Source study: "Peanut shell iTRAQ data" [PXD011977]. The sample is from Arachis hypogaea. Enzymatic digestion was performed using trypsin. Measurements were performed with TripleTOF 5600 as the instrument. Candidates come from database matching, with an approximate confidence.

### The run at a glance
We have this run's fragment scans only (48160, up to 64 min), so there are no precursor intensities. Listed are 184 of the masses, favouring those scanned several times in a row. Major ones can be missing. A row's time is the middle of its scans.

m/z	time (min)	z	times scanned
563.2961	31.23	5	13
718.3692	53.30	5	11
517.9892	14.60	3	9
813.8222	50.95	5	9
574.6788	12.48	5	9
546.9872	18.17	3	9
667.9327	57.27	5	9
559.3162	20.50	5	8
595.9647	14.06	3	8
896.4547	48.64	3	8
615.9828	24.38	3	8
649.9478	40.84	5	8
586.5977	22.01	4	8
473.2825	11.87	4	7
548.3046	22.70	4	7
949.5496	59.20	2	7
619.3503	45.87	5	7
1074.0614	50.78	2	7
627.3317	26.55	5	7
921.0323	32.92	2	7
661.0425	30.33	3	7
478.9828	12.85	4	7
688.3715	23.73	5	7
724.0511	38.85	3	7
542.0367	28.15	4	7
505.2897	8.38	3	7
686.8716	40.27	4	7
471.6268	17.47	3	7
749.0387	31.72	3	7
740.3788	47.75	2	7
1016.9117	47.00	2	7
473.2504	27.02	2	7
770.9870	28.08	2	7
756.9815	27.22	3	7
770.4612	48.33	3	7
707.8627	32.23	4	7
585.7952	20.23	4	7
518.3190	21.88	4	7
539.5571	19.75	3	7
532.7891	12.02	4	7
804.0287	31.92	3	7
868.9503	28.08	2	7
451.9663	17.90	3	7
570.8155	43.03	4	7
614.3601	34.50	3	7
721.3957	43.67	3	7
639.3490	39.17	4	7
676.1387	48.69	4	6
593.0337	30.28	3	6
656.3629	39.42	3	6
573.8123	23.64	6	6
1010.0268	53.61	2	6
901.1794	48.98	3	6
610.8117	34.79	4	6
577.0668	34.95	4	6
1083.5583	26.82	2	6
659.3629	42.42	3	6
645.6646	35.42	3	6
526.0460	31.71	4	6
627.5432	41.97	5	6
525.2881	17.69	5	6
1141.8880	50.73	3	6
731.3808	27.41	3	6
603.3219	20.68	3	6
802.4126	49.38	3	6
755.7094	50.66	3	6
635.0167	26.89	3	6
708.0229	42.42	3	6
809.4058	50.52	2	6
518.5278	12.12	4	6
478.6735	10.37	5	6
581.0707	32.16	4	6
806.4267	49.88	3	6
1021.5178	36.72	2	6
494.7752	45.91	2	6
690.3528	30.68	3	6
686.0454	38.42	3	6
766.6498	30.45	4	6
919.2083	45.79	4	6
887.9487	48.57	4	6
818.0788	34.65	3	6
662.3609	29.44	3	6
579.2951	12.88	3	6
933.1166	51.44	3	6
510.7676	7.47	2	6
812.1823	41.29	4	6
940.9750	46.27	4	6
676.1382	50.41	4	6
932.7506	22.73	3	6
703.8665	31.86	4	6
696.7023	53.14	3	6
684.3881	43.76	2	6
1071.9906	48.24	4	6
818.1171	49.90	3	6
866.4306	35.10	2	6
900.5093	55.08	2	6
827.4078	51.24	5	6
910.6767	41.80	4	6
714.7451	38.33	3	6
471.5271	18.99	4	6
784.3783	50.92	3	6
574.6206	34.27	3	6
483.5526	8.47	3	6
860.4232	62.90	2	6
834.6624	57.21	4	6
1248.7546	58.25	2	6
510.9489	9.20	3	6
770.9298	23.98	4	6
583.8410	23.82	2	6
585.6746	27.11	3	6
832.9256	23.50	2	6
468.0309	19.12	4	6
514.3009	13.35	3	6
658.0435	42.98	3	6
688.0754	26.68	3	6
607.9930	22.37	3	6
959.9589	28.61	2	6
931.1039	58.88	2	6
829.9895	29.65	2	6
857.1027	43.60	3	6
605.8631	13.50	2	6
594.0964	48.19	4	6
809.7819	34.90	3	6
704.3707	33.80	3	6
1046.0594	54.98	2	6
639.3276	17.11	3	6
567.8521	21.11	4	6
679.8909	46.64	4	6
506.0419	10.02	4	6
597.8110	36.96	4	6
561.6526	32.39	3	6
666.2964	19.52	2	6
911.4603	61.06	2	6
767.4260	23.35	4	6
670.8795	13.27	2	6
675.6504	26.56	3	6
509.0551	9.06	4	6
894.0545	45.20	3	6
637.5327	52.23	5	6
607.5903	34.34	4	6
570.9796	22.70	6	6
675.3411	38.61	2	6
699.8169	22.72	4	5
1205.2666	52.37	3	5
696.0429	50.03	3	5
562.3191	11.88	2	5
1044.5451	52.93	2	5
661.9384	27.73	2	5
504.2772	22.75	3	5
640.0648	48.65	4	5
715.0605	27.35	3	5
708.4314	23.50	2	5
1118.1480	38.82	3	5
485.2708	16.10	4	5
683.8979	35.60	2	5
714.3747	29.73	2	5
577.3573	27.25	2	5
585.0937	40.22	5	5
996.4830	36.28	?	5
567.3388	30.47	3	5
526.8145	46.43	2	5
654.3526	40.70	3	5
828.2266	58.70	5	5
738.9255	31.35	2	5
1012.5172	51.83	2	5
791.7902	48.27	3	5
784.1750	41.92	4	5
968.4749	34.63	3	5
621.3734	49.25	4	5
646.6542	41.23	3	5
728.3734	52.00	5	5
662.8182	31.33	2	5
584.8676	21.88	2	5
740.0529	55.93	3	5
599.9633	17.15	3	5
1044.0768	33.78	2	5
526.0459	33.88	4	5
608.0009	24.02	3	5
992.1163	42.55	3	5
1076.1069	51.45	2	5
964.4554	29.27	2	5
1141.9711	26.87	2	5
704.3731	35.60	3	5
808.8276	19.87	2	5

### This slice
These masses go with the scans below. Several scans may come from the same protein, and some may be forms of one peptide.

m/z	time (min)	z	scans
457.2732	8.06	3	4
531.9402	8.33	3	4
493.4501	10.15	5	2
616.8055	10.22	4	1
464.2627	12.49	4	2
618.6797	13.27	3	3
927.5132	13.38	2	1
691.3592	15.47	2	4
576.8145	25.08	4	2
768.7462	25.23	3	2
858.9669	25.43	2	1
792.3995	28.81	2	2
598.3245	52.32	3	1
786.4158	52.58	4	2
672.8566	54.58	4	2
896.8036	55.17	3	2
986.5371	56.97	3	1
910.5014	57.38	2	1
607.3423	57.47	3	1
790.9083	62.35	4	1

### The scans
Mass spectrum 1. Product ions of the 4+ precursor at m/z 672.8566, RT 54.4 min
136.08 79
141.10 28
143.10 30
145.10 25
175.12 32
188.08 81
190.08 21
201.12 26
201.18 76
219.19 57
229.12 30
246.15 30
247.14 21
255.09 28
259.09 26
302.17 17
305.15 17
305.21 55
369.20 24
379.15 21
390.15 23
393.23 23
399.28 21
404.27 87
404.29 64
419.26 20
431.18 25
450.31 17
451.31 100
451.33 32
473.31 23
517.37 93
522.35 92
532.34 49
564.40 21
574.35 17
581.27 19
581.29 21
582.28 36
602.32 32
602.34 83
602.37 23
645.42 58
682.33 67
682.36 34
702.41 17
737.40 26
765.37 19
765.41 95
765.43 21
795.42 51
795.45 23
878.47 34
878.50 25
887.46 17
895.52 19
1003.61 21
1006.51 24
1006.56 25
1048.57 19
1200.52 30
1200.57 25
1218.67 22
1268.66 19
Interpreted peaks: 136.08 Y immonium, 305.21 tag ion, 431.18 internal DLDS, 451.31 y(1), 473.31 b(2), 522.35 y(2), 574.35 a(3), 602.34 b(3), 765.41 b(4), 878.50 b(5), 1006.56 b(6), 1268.66 b(8)
Candidate sequences:
#1 [iTRAQ8plex]-PAEYLQFDLDSLDQNLAK[iTRAQ8plex] 90%
Source protein: Chlorophyll a-b binding protein, chloroplastic (Ahy_A02g006766, A0A445EAT1)

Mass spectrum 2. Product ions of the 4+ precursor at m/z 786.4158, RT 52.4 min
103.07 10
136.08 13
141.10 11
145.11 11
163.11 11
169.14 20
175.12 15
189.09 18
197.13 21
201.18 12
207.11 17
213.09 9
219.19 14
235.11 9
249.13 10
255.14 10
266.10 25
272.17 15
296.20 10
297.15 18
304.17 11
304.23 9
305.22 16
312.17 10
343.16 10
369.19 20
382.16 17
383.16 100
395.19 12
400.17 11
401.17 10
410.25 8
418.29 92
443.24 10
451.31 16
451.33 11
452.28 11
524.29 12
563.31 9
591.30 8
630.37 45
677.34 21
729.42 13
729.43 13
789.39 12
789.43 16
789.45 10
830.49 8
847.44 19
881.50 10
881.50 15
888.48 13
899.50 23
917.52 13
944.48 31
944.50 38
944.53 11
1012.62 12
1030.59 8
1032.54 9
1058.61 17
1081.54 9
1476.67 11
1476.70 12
Interpreted peaks: 175.12 y(1), 255.14 y(2)-NH3, 272.17 y(2), 369.19 y(3)-NH3, 418.29 b(1), 443.24 y(4), 630.37 b(3), 677.34 y(6), 830.49 b(5), 847.44 y(8), 917.52 b(6), 944.50 y(9), 1012.62 b(7)-H2O, 1030.59 b(7), 1476.70 y(15)
Candidate sequences:
#1 [iTRAQ8plex]-LPDVTSLIPVVNNPSSSSSPGLSFGNPR 90%
Source protein: NAD(P)-binding domain-containing protein (Ahy_B03g068348, A0A445A9P7)

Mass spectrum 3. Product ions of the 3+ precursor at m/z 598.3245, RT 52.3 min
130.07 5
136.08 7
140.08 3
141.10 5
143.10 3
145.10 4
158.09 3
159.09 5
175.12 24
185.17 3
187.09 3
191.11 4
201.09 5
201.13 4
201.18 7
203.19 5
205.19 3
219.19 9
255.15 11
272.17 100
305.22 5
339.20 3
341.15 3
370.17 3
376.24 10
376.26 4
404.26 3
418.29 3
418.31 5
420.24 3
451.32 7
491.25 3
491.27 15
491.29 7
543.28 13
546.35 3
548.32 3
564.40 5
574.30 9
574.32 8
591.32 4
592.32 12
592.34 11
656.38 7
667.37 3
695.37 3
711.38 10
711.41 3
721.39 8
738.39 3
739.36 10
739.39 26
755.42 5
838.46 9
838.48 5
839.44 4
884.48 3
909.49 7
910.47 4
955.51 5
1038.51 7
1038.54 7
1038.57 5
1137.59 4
Interpreted peaks: 158.09 y(1)-NH3, 175.12 y(1), 201.09 internal AE, 255.15 y(2)-NH3, 272.17 y(2), 370.17 y(3)-NH3, 376.24 b(1), 491.27 b(2), 543.28 y(5), 574.32 b(3)-H2O, 592.32 b(3), 656.38 y(6), 721.39 b(4)-H2O, 739.39 b(4), 755.42 y(7), 838.46 b(5), 884.48 y(8), 909.49 b(6), 955.51 y(9), 1038.54 b(7), 1137.59 b(8)
Candidate sequences:
#1 [iTRAQ8plex]-AN[Deamidated]TFVAEVLGVDPR 99%
Source protein: Malate dehydrogenase (Ahy_A03g011766, A0A445DRP9)

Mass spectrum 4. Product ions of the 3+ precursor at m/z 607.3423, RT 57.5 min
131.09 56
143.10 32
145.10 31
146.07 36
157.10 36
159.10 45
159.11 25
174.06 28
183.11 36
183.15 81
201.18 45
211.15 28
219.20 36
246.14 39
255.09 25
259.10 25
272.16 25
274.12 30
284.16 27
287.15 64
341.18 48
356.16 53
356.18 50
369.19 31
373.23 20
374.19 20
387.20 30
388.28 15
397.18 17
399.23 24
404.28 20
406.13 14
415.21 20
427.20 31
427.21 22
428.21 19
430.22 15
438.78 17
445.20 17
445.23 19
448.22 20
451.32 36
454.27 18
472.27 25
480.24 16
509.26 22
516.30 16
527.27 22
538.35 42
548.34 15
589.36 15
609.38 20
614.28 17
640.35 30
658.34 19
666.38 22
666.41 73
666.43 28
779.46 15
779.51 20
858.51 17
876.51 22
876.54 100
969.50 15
Interpreted peaks: 272.16 internal ISA, 287.15 b(2), 356.16 b(3)-H2O, 369.19 internal LSW-H2O, 387.20 internal LSW, 427.20 b(4)-H2O, 438.78 y(6)^2, 445.20 b(4), 451.32 y(1), 538.35 y(2), 609.38 y(3), 666.41 y(4), 876.54 y(6)
Candidate sequences:
#1 [Acetyl]-MISALSWIPIGASK[iTRAQ8plex] 50%
#2 [Acetyl]-MISAISWIPIGASK[iTRAQ8plex] 50%
I/L variants: identical fragment masses.
Source protein: Anaphase-promoting complex subunit 4-like WD40 domain-containing protein (Ahy_Scaffold1g106639, A0A444WR04)

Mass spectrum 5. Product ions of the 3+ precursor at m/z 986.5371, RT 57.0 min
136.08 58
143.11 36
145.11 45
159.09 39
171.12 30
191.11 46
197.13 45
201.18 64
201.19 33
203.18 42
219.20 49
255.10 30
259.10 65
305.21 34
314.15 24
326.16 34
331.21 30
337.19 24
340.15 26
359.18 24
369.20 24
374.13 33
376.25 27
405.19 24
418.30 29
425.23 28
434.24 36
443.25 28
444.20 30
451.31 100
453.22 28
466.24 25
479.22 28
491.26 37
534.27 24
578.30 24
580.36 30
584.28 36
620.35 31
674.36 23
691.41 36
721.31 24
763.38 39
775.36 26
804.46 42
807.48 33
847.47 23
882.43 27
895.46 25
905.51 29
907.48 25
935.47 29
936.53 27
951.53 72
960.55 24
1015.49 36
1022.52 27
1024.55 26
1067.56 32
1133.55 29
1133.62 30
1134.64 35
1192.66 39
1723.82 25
Interpreted peaks: 136.08 Y immonium, 305.21 tag ion, 451.31 y(1), 491.26 b(2), 578.30 b(3), 580.36 y(2), 691.41 b(4), 804.46 b(5), 936.53 y(5), 951.53 b(6), 1192.66 b(8)
Candidate sequences:
#1 [iTRAQ8plex]-GESLLFLQPVEIDYLQDLEK[iTRAQ8plex] 90%
Source protein: ATP-dependent RNA helicase (Ahy_A03g010971, A0A445DP54)

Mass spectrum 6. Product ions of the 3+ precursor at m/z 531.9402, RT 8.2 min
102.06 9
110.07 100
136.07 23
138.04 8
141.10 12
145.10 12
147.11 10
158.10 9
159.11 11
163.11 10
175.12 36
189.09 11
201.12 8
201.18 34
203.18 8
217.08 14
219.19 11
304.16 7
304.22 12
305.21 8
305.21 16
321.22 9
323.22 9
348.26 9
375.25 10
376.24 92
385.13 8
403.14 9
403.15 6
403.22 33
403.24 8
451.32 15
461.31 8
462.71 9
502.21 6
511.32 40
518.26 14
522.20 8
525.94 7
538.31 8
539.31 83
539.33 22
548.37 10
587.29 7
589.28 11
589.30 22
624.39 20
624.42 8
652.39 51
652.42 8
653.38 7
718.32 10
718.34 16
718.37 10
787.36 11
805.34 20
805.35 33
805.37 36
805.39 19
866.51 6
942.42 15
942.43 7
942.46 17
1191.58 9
Interpreted peaks: 102.06 E immonium, 110.07 H immonium, 136.07 Y immonium, 158.10 y(1)-NH3, 175.12 y(1), 304.16 y(2), 305.21 tag ion, 348.26 a(1), 376.24 b(1), 403.22 y(3), 462.71 y(8)-H2O^2, 511.32 a(2), 518.26 y(4), 525.94 parent-H2O^3, 539.31 b(2), 587.29 b(8)-H2O^2, 589.30 y(5), 624.39 a(3), 652.39 b(3), 718.34 y(6), 787.36 y(7)-H2O, 805.37 y(7), 942.43 y(8), 1191.58 b(8)
Candidate sequences:
#1 [iTRAQ8plex]-AYLHSEADVER 99%
Source protein: Magnesium-protoporphyrin IX methyltransferase C-terminal domain-containing protein (Ahy_A03g012370, A0A445DTE2)

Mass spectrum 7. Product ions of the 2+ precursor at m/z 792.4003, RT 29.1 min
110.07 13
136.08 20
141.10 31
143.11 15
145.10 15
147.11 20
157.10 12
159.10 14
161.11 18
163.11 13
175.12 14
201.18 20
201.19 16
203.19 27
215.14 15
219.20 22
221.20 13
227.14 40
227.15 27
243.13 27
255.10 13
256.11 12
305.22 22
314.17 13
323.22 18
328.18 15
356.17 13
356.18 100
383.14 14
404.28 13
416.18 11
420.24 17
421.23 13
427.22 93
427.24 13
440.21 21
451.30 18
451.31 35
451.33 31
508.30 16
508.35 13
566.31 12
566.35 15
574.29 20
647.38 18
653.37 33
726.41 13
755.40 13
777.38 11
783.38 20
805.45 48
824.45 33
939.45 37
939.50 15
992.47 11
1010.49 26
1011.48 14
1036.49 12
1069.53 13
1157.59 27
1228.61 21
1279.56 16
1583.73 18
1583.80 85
Interpreted peaks: 227.14 b(2), 356.18 b(3), 427.22 b(4), 451.31 y(1), 566.35 y(2), 574.29 b(5), 653.37 y(3), 783.38 parent-H2O^2, 824.45 y(5), 1010.49 y(7), 1157.59 y(8), 1228.61 y(9)
Candidate sequences:
#1 [Acetyl]-ALEAFADGNSDK[iTRAQ8plex] 90%
Source protein: Cytochrome c oxidase assembly factor (Ahy_A01g001355, A0A445EN71)

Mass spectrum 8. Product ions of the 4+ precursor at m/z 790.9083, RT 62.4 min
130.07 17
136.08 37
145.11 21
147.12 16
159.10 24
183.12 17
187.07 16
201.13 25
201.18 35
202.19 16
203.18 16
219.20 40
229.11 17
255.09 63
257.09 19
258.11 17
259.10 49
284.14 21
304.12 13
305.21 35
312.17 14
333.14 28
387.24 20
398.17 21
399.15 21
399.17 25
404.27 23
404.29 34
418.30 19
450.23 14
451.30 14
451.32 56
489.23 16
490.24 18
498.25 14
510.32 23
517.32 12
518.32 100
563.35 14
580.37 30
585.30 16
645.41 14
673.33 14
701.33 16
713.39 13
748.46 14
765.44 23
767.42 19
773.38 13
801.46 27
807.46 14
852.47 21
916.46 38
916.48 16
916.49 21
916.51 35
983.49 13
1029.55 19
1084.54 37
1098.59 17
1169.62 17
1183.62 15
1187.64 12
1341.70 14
Interpreted peaks: 136.08 Y immonium, 404.27 b(1), 451.32 y(1), 518.32 b(2), 563.35 y(2)-NH3, 580.37 y(2), 765.44 y(4), 801.46 b(4), 852.47 y(5), 916.48 b(5), 1029.55 b(6), 1084.54 y(7), 1098.59 b(7)-H2O, 1169.62 b(8)-H2O, 1183.62 y(8), 1187.64 b(8), 1341.70 y(10)
Candidate sequences:
#1 [iTRAQ8plex]-VNPWDISAVADALYSAVTMSNAEK[iTRAQ8plex] 99%
Source protein: alpha,alpha-trehalose-phosphate synthase (UDP-forming) (Ahy_A05g022397, A0A445D0K8)

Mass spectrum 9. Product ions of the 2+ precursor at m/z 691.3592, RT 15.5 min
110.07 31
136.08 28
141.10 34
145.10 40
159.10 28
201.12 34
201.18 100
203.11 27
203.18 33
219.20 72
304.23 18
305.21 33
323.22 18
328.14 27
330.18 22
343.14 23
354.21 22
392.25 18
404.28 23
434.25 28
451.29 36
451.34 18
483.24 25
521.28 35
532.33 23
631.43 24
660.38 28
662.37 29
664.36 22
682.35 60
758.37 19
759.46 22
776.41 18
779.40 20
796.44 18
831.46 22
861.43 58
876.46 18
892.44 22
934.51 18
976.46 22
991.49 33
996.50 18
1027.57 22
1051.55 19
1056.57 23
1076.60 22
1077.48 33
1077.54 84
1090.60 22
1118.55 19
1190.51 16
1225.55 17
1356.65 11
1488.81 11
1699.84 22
Interpreted peaks: no assignments
Candidate sequences: unknown

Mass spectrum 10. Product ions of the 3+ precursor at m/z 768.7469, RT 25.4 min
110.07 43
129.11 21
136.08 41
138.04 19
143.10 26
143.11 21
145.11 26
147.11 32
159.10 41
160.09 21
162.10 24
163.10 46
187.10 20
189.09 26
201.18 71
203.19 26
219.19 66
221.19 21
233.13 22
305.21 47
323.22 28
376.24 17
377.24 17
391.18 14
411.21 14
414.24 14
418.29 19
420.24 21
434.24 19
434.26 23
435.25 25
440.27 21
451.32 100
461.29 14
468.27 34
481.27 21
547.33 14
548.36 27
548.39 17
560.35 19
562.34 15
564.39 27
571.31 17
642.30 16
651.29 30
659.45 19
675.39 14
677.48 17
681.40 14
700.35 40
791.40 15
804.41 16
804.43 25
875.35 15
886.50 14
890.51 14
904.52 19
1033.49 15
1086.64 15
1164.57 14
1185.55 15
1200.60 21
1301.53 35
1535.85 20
Interpreted peaks: 110.07 H immonium, 305.21 tag ion, 434.26 b(1), 451.32 y(1), 564.39 y(2), 571.31 b(2), 642.30 b(8)-H2O^2, 651.29 b(8)^2, 677.48 y(3), 700.35 b(3)
Candidate sequences:
#1 [iTRAQ8plex]-EHELEDEDVVQIIK[iTRAQ8plex] 90%
Source protein: 60S ribosomal protein L6 (Ahy_B06g084108, A0A444YQZ9)

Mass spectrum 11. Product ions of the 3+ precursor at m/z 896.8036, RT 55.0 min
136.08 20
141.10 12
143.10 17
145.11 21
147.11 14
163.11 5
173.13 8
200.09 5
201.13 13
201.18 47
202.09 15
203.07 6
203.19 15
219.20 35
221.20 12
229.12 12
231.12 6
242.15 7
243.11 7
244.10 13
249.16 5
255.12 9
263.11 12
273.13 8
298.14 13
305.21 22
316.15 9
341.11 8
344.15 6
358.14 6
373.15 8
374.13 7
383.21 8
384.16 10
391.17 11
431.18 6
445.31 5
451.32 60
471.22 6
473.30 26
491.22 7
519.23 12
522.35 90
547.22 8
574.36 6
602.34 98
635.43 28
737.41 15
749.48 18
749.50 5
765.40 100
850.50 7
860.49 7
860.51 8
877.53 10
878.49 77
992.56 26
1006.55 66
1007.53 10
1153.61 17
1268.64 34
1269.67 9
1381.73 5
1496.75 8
The same neutral mass as scan 1, in a different charge state. Shared peaks include that scan's b(2), b(3), b(4), b(5), b(6), b(8), y(1) and y(2).
Interpreted peaks: 243.11 internal QN, 358.14 internal DQN, 431.18 internal DLDS, 445.31 a(2), 451.32 y(1), 473.30 b(2), 522.35 y(2), 602.34 b(3), 635.43 y(3), 737.41 a(4), 749.48 y(4), 765.40 b(4), 860.51 y(5)-NH3, 878.49 b(5), 992.56 y(6), 1006.55 b(6), 1153.61 b(7), 1268.64 b(8), 1381.73 b(9), 1496.75 b(10)
Candidate sequences:
#1 [iTRAQ8plex]-PAEYLQFDLDSLDQNLAK[iTRAQ8plex] 99%
Source protein: Chlorophyll a-b binding protein, chloroplastic (Ahy_A02g006766, A0A445EAT1)

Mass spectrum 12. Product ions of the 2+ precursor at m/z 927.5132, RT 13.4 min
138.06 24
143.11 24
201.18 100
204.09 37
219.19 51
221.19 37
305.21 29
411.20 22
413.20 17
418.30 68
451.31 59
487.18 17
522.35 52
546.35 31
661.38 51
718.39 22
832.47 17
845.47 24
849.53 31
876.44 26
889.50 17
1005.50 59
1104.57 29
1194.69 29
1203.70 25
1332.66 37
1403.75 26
Interpreted peaks: 305.21 tag ion, 418.30 b(1), 451.31 y(1), 522.35 y(2), 546.35 b(2), 661.38 b(3), 718.39 b(4), 849.53 y(5), 1005.50 b(7), 1104.57 b(8), 1332.66 b(10), 1403.75 b(11)
Candidate sequences:
#1 [iTRAQ8plex]-IQN[Deamidated]GGTEVVEAK[iTRAQ8plex] 99%
Source protein: Malate dehydrogenase (Ahy_A03g011766, A0A445DRP9)

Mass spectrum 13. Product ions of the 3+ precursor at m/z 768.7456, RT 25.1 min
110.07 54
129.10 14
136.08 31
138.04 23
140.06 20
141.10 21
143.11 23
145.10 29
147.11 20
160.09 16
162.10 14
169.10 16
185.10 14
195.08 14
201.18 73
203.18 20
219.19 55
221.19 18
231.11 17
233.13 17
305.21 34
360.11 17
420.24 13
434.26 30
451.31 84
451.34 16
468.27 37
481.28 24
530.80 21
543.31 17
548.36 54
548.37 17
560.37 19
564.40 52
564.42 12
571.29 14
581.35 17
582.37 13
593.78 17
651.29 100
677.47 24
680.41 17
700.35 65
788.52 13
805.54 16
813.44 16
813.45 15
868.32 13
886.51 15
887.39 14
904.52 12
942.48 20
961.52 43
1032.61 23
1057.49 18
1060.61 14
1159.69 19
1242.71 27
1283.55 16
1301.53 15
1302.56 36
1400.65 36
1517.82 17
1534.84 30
The same precursor as scan 10 and at about the same time. Shared peaks include scan 10's b(1), b(3), b(8)^2, y(1), y(2) and y(3).
Interpreted peaks: 110.07 H immonium, 434.26 b(1), 451.31 y(1), 543.31 a(2), 564.40 y(2), 593.78 b(7)^2, 651.29 b(8)^2, 677.47 y(3), 700.35 b(3), 788.52 y(4)-NH3, 805.54 y(4), 813.44 b(4), 942.48 b(5), 1057.49 b(6), 1283.55 b(8)-H2O, 1400.65 b(9)
Candidate sequences:
#1 [iTRAQ8plex]-EHELEDEDVVQIIK[iTRAQ8plex] 99%
Source protein: 60S ribosomal protein L6 (Ahy_B06g084108, A0A444YQZ9)

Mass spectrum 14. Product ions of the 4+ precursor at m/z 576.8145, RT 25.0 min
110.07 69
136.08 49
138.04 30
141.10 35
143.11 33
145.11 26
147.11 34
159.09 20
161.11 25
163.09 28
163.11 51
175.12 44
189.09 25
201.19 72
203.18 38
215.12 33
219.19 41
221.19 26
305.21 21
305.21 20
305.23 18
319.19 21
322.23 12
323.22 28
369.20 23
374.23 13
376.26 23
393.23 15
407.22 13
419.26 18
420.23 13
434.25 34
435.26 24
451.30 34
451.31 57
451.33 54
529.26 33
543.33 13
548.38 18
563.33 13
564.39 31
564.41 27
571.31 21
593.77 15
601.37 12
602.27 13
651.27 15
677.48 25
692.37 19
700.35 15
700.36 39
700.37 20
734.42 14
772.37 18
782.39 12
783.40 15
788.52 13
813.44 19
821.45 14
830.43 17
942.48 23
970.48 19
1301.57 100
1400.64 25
Same neutral mass as scan 10, at another charge and at about the same time. Recurring here: that scan's b(2), b(3), y(1) and y(3).
Interpreted peaks: 110.07 H immonium, 305.21 tag ion, 407.22 b(4)^2, 434.25 b(1), 451.31 y(1), 529.26 b(6)^2, 543.33 a(2), 564.41 y(2), 571.31 b(2), 593.77 b(7)^2, 677.48 y(3), 700.36 b(3), 788.52 y(4)-NH3, 813.44 b(4), 942.48 b(5), 1301.57 b(8), 1400.64 b(9)
Candidate sequences:
#1 [iTRAQ8plex]-EHELEDEDVVQIIK[iTRAQ8plex] 99%
Source protein: 60S ribosomal protein L6 (Ahy_B06g084108, A0A444YQZ9)

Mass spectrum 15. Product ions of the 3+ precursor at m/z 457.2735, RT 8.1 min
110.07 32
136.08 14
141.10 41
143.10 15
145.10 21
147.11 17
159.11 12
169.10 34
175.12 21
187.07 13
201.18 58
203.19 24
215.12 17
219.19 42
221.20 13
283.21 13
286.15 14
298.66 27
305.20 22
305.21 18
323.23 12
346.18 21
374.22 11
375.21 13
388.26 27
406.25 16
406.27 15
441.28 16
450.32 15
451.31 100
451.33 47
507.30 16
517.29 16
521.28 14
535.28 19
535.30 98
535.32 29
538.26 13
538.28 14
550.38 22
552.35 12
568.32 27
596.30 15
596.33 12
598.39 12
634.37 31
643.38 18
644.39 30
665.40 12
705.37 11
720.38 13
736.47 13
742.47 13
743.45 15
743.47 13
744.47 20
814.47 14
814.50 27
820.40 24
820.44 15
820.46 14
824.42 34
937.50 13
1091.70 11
Interpreted peaks: 406.27 b(1), 451.31 y(1), 517.29 b(2)-H2O, 535.30 b(2), 550.38 y(2), 634.37 b(3), 665.40 y(3), 736.47 y(4), 820.44 b(5)
Candidate sequences:
#1 [iTRAQ8plex]-TEVADVK[iTRAQ8plex] 99%
Source protein: Chlorophyll a-b binding protein, chloroplastic (Ahy_A02g006766, A0A445EAT1)

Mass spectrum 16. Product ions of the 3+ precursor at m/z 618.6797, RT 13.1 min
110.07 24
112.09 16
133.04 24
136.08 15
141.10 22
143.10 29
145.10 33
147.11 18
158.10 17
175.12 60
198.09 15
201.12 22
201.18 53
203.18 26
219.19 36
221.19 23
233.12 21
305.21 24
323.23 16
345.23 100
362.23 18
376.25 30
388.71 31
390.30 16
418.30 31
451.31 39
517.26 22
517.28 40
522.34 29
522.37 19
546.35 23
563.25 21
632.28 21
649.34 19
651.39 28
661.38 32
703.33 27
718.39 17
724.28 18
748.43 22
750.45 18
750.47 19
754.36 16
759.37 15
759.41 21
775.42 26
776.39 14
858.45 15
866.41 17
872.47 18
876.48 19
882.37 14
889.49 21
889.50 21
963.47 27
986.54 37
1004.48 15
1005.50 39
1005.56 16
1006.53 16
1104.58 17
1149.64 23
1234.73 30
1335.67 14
The same neutral mass as scan 12, at another charge and at about the same time. Shared peaks include that scan's b(1), b(2), b(3), b(4), b(7), b(8) and y(1).
Interpreted peaks: 390.30 a(1), 418.30 b(1), 451.31 y(1), 546.35 b(2), 651.39 y(3), 661.38 b(3), 718.39 b(4), 750.47 y(4), 775.42 b(5), 858.45 b(6)-H2O, 876.48 b(6), 1005.50 b(7), 1104.58 b(8)
Candidate sequences:
#1 [iTRAQ8plex]-IQN[Deamidated]GGTEVVEAK[iTRAQ8plex] 99%
Source protein: Malate dehydrogenase (Ahy_A03g011766, A0A445DRP9)

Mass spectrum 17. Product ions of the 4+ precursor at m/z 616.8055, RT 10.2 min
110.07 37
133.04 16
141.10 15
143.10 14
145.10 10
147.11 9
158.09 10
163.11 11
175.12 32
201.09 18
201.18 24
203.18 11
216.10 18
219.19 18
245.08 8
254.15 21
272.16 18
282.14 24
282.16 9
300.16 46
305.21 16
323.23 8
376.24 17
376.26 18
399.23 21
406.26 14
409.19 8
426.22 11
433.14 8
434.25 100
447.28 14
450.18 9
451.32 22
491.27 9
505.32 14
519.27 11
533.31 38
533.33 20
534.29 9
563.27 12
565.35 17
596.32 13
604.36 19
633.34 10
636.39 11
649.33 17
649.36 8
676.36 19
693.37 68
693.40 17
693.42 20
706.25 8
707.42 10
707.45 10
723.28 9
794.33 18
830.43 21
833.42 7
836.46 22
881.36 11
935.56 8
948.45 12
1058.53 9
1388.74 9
Interpreted peaks: 110.07 H immonium, 158.09 y(1)-NH3, 175.12 y(1), 406.26 a(1), 409.19 y(3)-NH3, 426.22 y(3), 434.25 b(1), 505.32 a(2), 533.33 b(2), 596.32 y(5), 604.36 b(3), 676.36 y(6)-NH3, 693.37 y(6), 830.43 y(7), 833.42 b(6), 948.45 b(7), 1058.53 y(9)
Candidate sequences:
#1 [iTRAQ8plex]-EVAGGDDESQIDIHPAVNHR selected as M+1 98%
Source protein: NECAP PHear domain-containing protein (Ahy_B02g058672, A0A445AF33)

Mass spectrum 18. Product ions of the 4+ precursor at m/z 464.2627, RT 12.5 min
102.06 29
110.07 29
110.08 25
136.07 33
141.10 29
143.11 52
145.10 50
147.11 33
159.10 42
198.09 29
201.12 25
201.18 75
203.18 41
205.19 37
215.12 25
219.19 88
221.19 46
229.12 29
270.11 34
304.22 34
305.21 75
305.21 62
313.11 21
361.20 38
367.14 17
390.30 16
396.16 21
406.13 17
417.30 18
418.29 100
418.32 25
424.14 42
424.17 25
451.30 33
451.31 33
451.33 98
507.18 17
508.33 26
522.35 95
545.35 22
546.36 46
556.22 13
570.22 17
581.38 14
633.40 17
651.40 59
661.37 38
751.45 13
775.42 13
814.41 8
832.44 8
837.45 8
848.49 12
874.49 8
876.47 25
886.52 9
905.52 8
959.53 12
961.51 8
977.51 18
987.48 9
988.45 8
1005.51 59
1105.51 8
Same neutral mass as scan 16, in a different charge state. Recurring here: scan 16's b(1), b(2), b(3), b(5), b(6), b(7) and y(3).
Interpreted peaks: 305.21 tag ion, 390.30 a(1), 418.29 b(1), 451.33 y(1), 522.35 y(2), 546.36 b(2), 633.40 a(3), 651.40 y(3), 661.37 b(3), 775.42 b(5), 876.47 b(6), 1005.51 b(7)
Candidate sequences:
#1 [iTRAQ8plex]-IQN[Deamidated]GGTEVVEAK[iTRAQ8plex] 98%
Source protein: Malate dehydrogenase (Ahy_A03g011766, A0A445DRP9)

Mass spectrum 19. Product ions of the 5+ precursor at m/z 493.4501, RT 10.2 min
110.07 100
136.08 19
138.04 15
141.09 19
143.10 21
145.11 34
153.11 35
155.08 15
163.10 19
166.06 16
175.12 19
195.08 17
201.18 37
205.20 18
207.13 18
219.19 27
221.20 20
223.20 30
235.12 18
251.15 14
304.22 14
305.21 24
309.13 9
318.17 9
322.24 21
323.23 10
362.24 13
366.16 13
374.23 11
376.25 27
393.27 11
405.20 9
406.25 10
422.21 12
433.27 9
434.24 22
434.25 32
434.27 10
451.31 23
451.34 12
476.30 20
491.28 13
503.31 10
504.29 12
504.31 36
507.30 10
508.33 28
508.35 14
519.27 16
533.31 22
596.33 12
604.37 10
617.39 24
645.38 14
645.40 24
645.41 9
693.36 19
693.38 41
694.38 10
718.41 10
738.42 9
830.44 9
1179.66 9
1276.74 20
Interpreted peaks: 110.07 H immonium, 175.12 y(1), 305.21 tag ion, 434.25 b(1), 596.33 y(5), 604.37 b(3), 693.38 y(6), 718.41 b(5), 830.44 y(7)
Candidate sequences:
#1 [iTRAQ8plex]-EVAGGDDESQIDIHPAVNHR 90%
Source protein: NECAP PHear domain-containing protein (Ahy_B02g058672, A0A445AF33)

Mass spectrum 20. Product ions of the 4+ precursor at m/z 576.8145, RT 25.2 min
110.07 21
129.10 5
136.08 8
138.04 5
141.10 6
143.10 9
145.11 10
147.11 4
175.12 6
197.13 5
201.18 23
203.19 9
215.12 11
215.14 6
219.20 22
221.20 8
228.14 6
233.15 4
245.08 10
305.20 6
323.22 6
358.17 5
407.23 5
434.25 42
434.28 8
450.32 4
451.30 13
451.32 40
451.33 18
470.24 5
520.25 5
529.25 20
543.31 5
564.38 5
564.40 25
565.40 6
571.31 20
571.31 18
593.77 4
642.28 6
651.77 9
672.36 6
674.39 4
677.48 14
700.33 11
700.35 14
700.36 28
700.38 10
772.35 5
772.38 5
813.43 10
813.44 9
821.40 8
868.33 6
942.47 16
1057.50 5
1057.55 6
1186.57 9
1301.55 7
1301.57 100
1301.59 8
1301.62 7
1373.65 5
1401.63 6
Same precursor as scan 14 and at about the same time. Recurring here: scan 14's b(4), b(5), b(6)^2, b(7)^2, b(8), y(1), y(2) and y(3).
Interpreted peaks: 110.07 H immonium, 228.14 internal VQ, 434.25 b(1), 451.32 y(1), 520.25 b(6)-H2O^2, 529.25 b(6)^2, 543.31 a(2), 564.40 y(2), 571.31 b(2), 593.77 b(7)^2, 642.28 b(8)-H2O^2, 672.36 a(3), 677.48 y(3), 700.36 b(3), 813.44 b(4), 942.47 b(5), 1057.50 b(6), 1186.57 b(7), 1301.57 b(8)
Candidate sequences:
#1 [iTRAQ8plex]-EHELEDEDVVQIIK[iTRAQ8plex] 99%
Source protein: 60S ribosomal protein L6 (Ahy_B06g084108, A0A444YQZ9)

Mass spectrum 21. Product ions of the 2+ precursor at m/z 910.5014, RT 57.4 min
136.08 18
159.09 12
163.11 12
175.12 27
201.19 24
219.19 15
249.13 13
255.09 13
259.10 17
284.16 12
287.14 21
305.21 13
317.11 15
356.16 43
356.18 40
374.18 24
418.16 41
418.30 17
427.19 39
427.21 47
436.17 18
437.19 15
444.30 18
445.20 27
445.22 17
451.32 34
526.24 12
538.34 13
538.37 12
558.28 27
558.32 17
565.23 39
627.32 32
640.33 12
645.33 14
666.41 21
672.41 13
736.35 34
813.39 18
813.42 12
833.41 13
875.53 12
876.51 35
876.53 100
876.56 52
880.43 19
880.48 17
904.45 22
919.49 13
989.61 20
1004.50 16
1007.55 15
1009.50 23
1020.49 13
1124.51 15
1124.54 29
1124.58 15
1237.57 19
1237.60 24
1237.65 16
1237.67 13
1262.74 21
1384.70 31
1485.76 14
Interpreted peaks: 159.09 W immonium, 287.14 b(2), 305.21 tag ion, 356.16 b(3)-H2O, 374.18 b(3), 451.32 y(1), 538.34 y(2), 627.32 b(6)-H2O, 645.33 b(6), 666.41 y(4), 813.39 b(7)-H2O, 876.56 y(6), 989.61 y(7), 1262.74 y(9)
Candidate sequences:
#1 [Acetyl]-MISALSWIPIGASK[iTRAQ8plex] 50%
#2 [Acetyl]-MISAISWIPIGASK[iTRAQ8plex] 50%
I/L variants: identical fragment masses.
Source protein: Anaphase-promoting complex subunit 4-like WD40 domain-containing protein (Ahy_Scaffold1g106639, A0A444WR04)

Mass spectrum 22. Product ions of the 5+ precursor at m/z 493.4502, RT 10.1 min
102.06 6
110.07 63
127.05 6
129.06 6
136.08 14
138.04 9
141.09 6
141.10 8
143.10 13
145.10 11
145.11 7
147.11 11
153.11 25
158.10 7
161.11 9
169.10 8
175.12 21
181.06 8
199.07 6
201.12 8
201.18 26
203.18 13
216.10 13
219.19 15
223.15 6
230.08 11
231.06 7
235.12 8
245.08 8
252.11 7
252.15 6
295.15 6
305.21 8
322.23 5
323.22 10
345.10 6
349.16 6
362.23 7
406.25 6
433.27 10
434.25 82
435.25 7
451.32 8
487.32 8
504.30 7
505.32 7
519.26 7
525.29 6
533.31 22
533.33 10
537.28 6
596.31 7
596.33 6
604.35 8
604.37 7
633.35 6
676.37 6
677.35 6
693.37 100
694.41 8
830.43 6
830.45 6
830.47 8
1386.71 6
Same precursor as scan 19 and at about the same time. The peaks in common include that scan's b(1), y(1), y(5), y(6) and y(7).
Interpreted peaks: 102.06 E immonium, 110.07 H immonium, 129.06 internal AG, 158.10 y(1)-NH3, 169.10 internal PA, 175.12 y(1), 216.10 internal SQ, 230.08 internal GGD, 231.06 internal DD, 235.12 internal HP, 245.08 internal DE, 252.11 internal NH, 295.15 y(2)-NH3, 345.10 internal GGDD, 406.25 a(1), 434.25 b(1), 519.26 internal PAVNH, 525.29 y(4), 533.33 b(2), 596.33 y(5), 693.37 y(6), 830.43 y(7), 1386.71 y(12)
Candidate sequences:
#1 [iTRAQ8plex]-EVAGGDDESQIDIHPAVNHR 90%
Source protein: NECAP PHear domain-containing protein (Ahy_B02g058672, A0A445AF33)

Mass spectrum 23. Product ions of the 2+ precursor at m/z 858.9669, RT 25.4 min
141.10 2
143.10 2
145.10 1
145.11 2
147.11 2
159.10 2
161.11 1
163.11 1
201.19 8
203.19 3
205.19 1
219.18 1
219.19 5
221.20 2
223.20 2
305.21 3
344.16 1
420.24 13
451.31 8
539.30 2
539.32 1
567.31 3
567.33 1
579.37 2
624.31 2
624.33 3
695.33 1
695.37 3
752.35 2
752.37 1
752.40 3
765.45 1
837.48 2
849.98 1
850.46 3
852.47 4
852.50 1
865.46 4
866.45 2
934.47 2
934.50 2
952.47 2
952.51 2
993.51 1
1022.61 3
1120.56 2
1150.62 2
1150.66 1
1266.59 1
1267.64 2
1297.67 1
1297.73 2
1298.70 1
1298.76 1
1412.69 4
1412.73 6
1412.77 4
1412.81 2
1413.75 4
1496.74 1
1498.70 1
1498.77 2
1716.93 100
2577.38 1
Interpreted peaks: 305.21 tag ion, 420.24 b(1), 451.31 y(1), 539.32 a(2), 567.31 b(2), 579.37 y(2), 624.33 b(3), 695.37 b(4), 752.40 b(5), 765.45 y(3), 837.48 a(6), 849.98 parent-H2O^2, 850.46 parent-NH3^2, 852.50 y(4), 865.46 b(6), 934.50 b(7)-H2O, 952.51 b(7), 1022.61 y(6), 1120.56 b(8)-H2O, 1150.66 y(8), 1297.73 y(9)
Candidate sequences:
#1 [iTRAQ8plex]-DFGAGLSWQK[iTRAQ8plex] 99%
Source protein: NAD(P)-binding domain-containing protein (Ahy_B03g068348, A0A445A9P7)

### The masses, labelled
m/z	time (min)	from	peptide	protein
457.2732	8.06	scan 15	[iTRAQ8plex]-TEVADVK[iTRAQ8plex]	Chlorophyll a-b binding protein, chloroplastic (A0A445EAT1)
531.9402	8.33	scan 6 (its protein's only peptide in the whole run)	[iTRAQ8plex]-AYLHSEADVER	Magnesium-protoporphyrin IX methyltransferase C-terminal domain-containing protein (A0A445DTE2) (rests on one peptide)
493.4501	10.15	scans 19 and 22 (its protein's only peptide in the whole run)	[iTRAQ8plex]-EVAGGDDESQIDIHPAVNHR	NECAP PHear domain-containing protein (A0A445AF33) (rests on one peptide)
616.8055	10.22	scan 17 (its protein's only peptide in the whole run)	[iTRAQ8plex]-EVAGGDDESQIDIHPAVNHR selected as M+1	NECAP PHear domain-containing protein (A0A445AF33) (rests on one peptide)
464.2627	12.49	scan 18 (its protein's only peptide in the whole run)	[iTRAQ8plex]-IQN[Deamidated]GGTEVVEAK[iTRAQ8plex]	Malate dehydrogenase (A0A445DRP9) (rests on one peptide)
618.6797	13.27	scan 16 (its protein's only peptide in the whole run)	[iTRAQ8plex]-IQN[Deamidated]GGTEVVEAK[iTRAQ8plex]	Malate dehydrogenase (A0A445DRP9) (rests on one peptide)
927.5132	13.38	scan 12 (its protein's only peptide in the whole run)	[iTRAQ8plex]-IQN[Deamidated]GGTEVVEAK[iTRAQ8plex]	Malate dehydrogenase (A0A445DRP9) (rests on one peptide)
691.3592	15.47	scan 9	unassigned	-
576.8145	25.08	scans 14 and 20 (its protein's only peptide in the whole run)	[iTRAQ8plex]-EHELEDEDVVQIIK[iTRAQ8plex]	60S ribosomal protein L6 (A0A444YQZ9) (rests on one peptide)
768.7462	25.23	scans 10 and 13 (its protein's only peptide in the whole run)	[iTRAQ8plex]-EHELEDEDVVQIIK[iTRAQ8plex]	60S ribosomal protein L6 (A0A444YQZ9) (rests on one peptide)
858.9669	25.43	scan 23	[iTRAQ8plex]-DFGAGLSWQK[iTRAQ8plex]	NAD(P)-binding domain-containing protein (A0A445A9P7)
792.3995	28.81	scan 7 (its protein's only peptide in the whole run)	[Acetyl]-ALEAFADGNSDK[iTRAQ8plex]	Cytochrome c oxidase assembly factor (A0A445EN71) (rests on one peptide)
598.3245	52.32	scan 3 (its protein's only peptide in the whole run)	[iTRAQ8plex]-AN[Deamidated]TFVAEVLGVDPR	Malate dehydrogenase (A0A445DRP9) (rests on one peptide)
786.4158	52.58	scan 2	[iTRAQ8plex]-LPDVTSLIPVVNNPSSSSSPGLSFGNPR	NAD(P)-binding domain-containing protein (A0A445A9P7)
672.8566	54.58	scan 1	[iTRAQ8plex]-PAEYLQFDLDSLDQNLAK[iTRAQ8plex]	Chlorophyll a-b binding protein, chloroplastic (A0A445EAT1)
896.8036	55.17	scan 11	[iTRAQ8plex]-PAEYLQFDLDSLDQNLAK[iTRAQ8plex]	Chlorophyll a-b binding protein, chloroplastic (A0A445EAT1)
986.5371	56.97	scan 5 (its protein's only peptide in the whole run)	[iTRAQ8plex]-GESLLFLQPVEIDYLQDLEK[iTRAQ8plex]	ATP-dependent RNA helicase (A0A445DP54) (rests on one peptide)
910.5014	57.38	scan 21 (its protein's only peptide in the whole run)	[Acetyl]-MISALSWIPIGASK[iTRAQ8plex] (I or L uncertain)	Anaphase-promoting complex subunit 4-like WD40 domain-containing protein (A0A444WR04) (rests on one peptide)
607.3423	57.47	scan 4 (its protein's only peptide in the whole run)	[Acetyl]-MISALSWIPIGASK[iTRAQ8plex] (I or L uncertain)	Anaphase-promoting complex subunit 4-like WD40 domain-containing protein (A0A444WR04) (rests on one peptide)
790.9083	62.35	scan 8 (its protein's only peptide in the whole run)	[iTRAQ8plex]-VNPWDISAVADALYSAVTMSNAEK[iTRAQ8plex]	alpha,alpha-trehalose-phosphate synthase (UDP-forming) (A0A445D0K8) (rests on one peptide)

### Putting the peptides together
- Scans 1, 11 and 15: 2 peptides of Chlorophyll a-b binding protein, chloroplastic (Ahy_A02g006766, A0A445EAT1). These scans cover residues 84-101 and 112-118 of its 196 residues.
- Scans 2 and 23: 2 peptides of NAD(P)-binding domain-containing protein (Ahy_B03g068348, A0A445A9P7). These scans cover residues 72-99 and 428-437 of its 522 residues.
- Scans 3, 12, 16 and 18: 2 peptides of Malate dehydrogenase (Ahy_A03g011766, A0A445DRP9). These scans cover residues 197-210 and 250-261 of its 356 residues.